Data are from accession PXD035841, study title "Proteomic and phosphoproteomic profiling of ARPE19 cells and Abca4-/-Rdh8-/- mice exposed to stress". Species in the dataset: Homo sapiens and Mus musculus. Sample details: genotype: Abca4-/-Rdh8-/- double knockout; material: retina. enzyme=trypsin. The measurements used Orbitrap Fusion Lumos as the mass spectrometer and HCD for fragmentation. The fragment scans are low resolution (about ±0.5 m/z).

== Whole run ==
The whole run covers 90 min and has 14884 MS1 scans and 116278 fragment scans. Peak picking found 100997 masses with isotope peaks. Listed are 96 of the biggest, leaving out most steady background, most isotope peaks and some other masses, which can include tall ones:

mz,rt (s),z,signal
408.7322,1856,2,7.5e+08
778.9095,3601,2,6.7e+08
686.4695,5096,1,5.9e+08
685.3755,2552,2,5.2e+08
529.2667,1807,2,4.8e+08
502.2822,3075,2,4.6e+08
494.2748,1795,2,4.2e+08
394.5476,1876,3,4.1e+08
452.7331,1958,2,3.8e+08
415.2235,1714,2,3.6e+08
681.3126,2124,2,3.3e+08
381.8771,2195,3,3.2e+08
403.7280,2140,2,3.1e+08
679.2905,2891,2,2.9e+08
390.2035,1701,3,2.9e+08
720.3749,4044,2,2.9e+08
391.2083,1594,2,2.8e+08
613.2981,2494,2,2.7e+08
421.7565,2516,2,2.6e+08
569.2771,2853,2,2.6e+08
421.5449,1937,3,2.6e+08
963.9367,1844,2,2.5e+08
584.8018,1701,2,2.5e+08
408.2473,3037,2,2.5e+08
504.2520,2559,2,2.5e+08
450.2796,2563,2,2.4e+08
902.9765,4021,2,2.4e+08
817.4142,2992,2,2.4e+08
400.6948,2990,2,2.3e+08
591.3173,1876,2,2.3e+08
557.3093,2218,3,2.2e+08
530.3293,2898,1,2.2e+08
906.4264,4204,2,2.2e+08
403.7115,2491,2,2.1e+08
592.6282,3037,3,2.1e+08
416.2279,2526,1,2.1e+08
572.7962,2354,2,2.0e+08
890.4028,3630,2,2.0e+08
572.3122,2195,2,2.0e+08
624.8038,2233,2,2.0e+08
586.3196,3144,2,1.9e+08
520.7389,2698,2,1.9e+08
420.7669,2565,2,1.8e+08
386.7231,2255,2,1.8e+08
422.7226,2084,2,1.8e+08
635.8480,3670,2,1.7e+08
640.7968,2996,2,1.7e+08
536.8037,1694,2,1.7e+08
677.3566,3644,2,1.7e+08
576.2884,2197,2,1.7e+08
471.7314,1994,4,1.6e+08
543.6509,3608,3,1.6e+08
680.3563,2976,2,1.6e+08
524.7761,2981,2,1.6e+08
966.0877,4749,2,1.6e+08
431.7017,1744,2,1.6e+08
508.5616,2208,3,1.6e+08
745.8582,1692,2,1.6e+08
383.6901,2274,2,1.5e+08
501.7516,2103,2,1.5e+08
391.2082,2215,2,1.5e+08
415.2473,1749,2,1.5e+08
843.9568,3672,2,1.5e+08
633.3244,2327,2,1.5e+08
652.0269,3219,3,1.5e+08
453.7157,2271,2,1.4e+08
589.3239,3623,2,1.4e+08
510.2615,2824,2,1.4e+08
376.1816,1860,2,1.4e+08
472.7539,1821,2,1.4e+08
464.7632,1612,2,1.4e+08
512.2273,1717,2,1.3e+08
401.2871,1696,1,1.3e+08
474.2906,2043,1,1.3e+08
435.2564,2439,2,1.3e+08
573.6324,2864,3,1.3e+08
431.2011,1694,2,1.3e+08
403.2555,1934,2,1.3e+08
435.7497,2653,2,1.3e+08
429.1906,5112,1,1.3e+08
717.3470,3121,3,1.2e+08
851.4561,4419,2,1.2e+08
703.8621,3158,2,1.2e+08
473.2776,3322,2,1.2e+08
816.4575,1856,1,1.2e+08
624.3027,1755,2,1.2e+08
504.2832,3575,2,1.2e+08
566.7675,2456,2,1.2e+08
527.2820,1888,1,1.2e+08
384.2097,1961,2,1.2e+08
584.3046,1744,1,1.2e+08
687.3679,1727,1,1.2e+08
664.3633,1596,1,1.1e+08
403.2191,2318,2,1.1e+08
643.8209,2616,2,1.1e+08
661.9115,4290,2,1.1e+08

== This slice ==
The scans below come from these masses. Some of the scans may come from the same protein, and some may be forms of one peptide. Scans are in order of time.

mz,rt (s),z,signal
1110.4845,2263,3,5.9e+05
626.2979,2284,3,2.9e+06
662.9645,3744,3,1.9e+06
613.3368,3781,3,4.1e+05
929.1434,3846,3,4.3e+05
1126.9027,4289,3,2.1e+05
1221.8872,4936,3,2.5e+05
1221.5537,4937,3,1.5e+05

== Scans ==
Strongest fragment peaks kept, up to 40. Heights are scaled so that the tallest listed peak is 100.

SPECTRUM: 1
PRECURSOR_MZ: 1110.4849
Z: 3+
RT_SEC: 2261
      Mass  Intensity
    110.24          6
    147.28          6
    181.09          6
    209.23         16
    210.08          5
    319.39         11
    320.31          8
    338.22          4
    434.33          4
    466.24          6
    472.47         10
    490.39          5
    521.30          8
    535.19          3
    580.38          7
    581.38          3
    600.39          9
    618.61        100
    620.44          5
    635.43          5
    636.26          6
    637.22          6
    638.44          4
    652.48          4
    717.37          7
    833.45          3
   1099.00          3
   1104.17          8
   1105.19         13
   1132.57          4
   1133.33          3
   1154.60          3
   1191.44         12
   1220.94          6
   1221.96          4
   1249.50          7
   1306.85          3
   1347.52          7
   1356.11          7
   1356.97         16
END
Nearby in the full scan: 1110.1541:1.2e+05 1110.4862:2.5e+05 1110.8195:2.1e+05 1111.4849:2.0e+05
Sequence: HAEQNGPVDGQGDNPGSQAAEHGADTAVPSDGDK selected as M+1 (likely, 70%) / HAEQNGPVDGQGDNPGSQ[Deamidated]AAEHGADTAVPSDGDK (unlikely, 10%) / HAEQNGPVDGQGDN[Deamidated]PGSQAAEHGADTAVPSDGDK (unlikely, 5%)
Source protein: Heat shock 70 kDa protein 4 (Hspa4, Q61316)
Peak identities (first sequence): 147.28 y1, 181.09 a2, 209.23 b2, 319.39 y3 or b6 2+, 338.22 b3, 434.33 y4, 466.24 b4, 521.30 y5, 580.38 b5, 581.38 b5 13C, 600.39 y6-H2O, 618.61 y6, 620.44 b6-NH3, 635.43 y13 2+, 833.45 b8, 1104.17 precursor-H2O 3+, 1132.57 y12, 1191.44 y25 2+, 1220.94 b25 2+, 1306.85 b27 2+, 1356.11 b28 2+

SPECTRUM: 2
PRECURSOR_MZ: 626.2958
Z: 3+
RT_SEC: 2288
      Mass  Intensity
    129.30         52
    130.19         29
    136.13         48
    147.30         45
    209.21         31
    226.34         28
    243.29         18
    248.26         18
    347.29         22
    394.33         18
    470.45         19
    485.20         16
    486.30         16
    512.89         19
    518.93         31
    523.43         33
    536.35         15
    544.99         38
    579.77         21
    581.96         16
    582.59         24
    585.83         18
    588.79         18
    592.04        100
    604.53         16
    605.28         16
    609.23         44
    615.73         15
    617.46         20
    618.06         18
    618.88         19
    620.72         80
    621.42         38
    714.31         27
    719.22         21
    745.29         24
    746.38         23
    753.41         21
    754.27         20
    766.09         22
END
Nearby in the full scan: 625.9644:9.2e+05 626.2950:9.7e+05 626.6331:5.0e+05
Sequence: NKEDQYEHLDAADVTK selected as M+1 (likely, 65%) / NKEDQ[Deamidated]YEHLDAADVTK (unlikely, 20%)
A deamidated peptide is hard to tell from a heavier isotope of the unmodified one.
Source protein: Heat shock 70 kDa protein 4 (Hspa4, Q61316)
Peak identities (first sequence): 136.13 immonium Y, 147.30 y1, 243.29 b2, 248.26 y2, 347.29 y3, 485.20 y9 2+, 604.53 y6, 719.22 y7

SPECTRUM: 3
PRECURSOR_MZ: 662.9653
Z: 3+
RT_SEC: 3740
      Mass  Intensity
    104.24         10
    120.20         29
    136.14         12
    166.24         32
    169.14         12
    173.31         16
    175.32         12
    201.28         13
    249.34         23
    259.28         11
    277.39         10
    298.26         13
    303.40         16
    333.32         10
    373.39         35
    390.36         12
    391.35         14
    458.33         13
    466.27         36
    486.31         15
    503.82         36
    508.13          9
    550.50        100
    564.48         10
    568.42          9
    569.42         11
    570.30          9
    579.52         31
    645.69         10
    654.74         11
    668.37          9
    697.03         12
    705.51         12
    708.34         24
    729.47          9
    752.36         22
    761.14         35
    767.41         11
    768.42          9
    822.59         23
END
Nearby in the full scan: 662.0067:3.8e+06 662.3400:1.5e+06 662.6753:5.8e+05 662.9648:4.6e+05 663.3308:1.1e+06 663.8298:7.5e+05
Sequence: GPRWGPGGPGDTSGGC[Carbamidomethyl]RC[Carbamidomethyl]R (probable, 90%)
Source protein: RanBP-type and C3HC4-type zinc finger-containing protein 1 (Rbck1, Q9WUB0)
Peak identities: 175.32 y1, 249.34 b4 2+, 568.42 b12 2+, 708.34 y5 or b7

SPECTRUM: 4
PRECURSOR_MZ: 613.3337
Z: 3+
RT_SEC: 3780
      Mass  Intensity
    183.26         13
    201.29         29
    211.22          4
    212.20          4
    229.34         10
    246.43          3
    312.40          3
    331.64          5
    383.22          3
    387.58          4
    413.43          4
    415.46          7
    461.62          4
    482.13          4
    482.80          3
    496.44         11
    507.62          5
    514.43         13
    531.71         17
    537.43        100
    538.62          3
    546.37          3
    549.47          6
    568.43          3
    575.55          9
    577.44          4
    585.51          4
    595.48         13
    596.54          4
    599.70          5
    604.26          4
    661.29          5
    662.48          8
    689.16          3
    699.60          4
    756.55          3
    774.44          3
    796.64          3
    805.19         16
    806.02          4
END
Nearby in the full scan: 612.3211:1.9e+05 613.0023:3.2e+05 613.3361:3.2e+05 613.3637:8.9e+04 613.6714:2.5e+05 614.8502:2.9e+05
Sequence: EVPNTVHLMQLDITVK selected as M+1 (unlikely, 35%)
Source protein: NADH dehydrogenase [ubiquinone] 1 alpha subcomplex subunit 6 (Ndufa6, Q9CQZ5), if the peptide is right
Peak identities: 201.29 a2, 229.34 b2 or y2-NH3, 537.43 y14 3+, 575.55 b10 2+ or y5, 699.60 y12 2+, 756.55 y13 2+, 805.19 y14 2+

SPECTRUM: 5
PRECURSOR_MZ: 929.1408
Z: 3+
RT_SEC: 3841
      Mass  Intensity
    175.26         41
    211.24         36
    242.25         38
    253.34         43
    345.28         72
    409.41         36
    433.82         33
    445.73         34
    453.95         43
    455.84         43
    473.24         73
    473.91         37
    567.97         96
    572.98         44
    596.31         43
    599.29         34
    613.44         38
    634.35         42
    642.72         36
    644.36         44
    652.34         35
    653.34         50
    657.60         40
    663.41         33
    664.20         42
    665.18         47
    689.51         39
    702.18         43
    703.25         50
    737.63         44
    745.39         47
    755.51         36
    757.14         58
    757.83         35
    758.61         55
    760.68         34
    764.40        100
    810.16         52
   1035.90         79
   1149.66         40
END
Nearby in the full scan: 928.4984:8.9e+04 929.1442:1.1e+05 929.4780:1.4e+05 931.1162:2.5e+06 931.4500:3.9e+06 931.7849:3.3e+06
Sequence: VTGLHQQPLC[Carbamidomethyl]TSVNTIYDNAVQGLR selected as M+1 (possible, 45%) / VTGLHQQPLC[Carbamidomethyl]TSVNTIYDNAVQ[Deamidated]GLR (unlikely, 30%) / VTGLHQQPLC[Carbamidomethyl]TSVN[Deamidated]TIYDNAVQGLR (unlikely, 5%)
Source protein: Leucine-rich repeat-containing protein 59 (Lrrc59, Q922Q8)
Peak identities (first sequence): 175.26 y1, 345.28 y3, 473.24 y4, 567.97 b10 2+, 764.40 b7

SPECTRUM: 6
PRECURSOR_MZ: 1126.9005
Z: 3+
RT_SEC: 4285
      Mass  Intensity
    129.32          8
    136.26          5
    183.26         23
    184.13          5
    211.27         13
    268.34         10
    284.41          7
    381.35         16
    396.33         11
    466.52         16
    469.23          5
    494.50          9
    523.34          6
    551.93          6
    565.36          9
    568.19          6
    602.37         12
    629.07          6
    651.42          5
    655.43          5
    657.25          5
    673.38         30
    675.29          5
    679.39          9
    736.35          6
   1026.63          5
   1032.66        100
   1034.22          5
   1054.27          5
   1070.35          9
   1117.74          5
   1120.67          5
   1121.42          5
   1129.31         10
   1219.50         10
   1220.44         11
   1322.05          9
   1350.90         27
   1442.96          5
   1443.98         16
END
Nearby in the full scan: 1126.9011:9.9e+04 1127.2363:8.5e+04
Sequence: LGLPIGQGGFGC[Carbamidomethyl]IYLADTNSSKPVGSDAPC[Carbamidomethyl]VVK selected as M+1 (possible, 50%) / LGLPIGQGGFGC[Carbamidomethyl]IYLADTN[Deamidated]SSKPVGSDAPC[Carbamidomethyl]VVK (unlikely, 15%)
A deamidated peptide is hard to tell from a heavier isotope of the unmodified one.
Source protein: Serine/threonine-protein kinase VRK1 (Vrk1, Q80X41), if the peptide is right
Peak identities (first sequence): 136.26 immonium Y, 284.41 b3, 381.35 b4, 466.52 a5 or y9 2+, 494.50 b5, 523.34 a6, 602.37 y5, 629.07 y12 2+, 651.42 a7, 655.43 y6-H2O, 673.38 y6, 679.39 b7, 736.35 b8, 1032.66 y30 3+, 1070.35 y31 3+, 1120.67 precursor-H2O 3+, 1219.50 y23 2+, 1322.05 y25 2+, 1442.96 y28 2+

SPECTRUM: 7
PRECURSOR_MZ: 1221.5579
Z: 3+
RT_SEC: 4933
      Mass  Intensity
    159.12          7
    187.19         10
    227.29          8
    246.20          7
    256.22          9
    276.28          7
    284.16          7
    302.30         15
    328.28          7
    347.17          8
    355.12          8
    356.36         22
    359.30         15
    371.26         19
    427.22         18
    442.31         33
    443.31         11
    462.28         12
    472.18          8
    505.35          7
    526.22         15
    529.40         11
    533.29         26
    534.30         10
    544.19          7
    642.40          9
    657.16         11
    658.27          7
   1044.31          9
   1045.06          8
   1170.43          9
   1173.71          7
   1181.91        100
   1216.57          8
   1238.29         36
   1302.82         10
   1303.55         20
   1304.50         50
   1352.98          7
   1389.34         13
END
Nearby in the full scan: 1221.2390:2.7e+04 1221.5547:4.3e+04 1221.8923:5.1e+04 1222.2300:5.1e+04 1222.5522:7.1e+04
Sequence: DADC[Carbamidomethyl]APEEAVMIGDDC[Carbamidomethyl]RDDVDGAQNIGMLGILVK (probable, 90%)
Source protein: Haloacid dehalogenase-like hydrolase domain-containing protein 2 (Hdhd2, Q3UGR5)
Peak identities: 159.12 a2, 187.19 b2, 246.20 y2, 284.16 b3-H2O, 302.30 b3, 359.30 y3, 462.28 b4, 505.35 a5, 529.40 y5, 533.29 b5, 534.30 b5 13C, 642.40 y6, 1044.31 y29 3+, 1302.82 b12, 1303.55 y24 2+ or b24 2+, 1352.98 y25 2+

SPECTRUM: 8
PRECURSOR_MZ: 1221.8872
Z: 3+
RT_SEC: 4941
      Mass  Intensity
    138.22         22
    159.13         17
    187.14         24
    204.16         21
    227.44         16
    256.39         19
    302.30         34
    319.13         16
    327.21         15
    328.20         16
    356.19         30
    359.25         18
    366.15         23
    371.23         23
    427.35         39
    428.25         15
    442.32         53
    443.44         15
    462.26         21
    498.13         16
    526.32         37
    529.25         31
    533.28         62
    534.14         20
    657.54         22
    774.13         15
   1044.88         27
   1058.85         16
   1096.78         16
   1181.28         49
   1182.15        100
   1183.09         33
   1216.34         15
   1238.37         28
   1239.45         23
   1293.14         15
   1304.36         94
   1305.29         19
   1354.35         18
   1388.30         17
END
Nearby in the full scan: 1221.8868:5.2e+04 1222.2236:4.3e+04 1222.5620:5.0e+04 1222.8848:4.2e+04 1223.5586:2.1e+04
Sequence: DADC[Carbamidomethyl]APEEAVMIGDDC[Carbamidomethyl]RDDVDGAQNIGMLGILVK selected as M+1 (likely, 65%) / DADC[Carbamidomethyl]APEEAVMIGDDC[Carbamidomethyl]RDDVDGAQN[Deamidated]IGMLGILVK (unlikely, 15%) / DADC[Carbamidomethyl]APEEAVMIGDDC[Carbamidomethyl]RDDVDGAQ[Deamidated]NIGMLGILVK (unlikely, 10%)
Source protein: Haloacid dehalogenase-like hydrolase domain-containing protein 2 (Hdhd2, Q3UGR5)
Peak identities (first sequence): 159.13 a2, 187.14 b2, 302.30 b3, 359.25 y3, 462.26 b4, 533.28 b5, 534.14 b5 13C, 657.54 y13 2+, 1181.28 y22 2+, 1388.30 y26 2+

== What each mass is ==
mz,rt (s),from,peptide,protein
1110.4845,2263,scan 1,HAEQNGPVDGQGDNPGSQAAEHGADTAVPSDGDK selected as M+1 (modification uncertain),Hspa4
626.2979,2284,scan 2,NKEDQYEHLDAADVTK selected as M+1 (uncertain),Hspa4
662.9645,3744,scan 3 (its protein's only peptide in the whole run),GPRWGPGGPGDTSGGC[Carbamidomethyl]RC[Carbamidomethyl]R,Rbck1 (rests on one peptide)
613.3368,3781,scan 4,EVPNTVHLMQLDITVK selected as M+1 (only a guess),"Ndufa6, if the peptide is right"
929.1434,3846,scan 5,VTGLHQQPLC[Carbamidomethyl]TSVNTIYDNAVQGLR selected as M+1 (modification uncertain),Lrrc59
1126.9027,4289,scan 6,LGLPIGQGGFGC[Carbamidomethyl]IYLADTNSSKPVGSDAPC[Carbamidomethyl]VVK selected as M+1 (only a guess),"Vrk1, if the peptide is right"
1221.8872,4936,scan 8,DADC[Carbamidomethyl]APEEAVMIGDDC[Carbamidomethyl]RDDVDGAQNIGMLGILVK selected as M+1 (modification uncertain),Hdhd2
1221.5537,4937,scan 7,DADC[Carbamidomethyl]APEEAVMIGDDC[Carbamidomethyl]RDDVDGAQNIGMLGILVK,Hdhd2

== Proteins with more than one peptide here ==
- Scans 1 and 2: 2 peptides of Heat shock 70 kDa protein 4 (Hspa4, Q61316). These scans cover residues 719-734 and 800-833 of its 841 residues.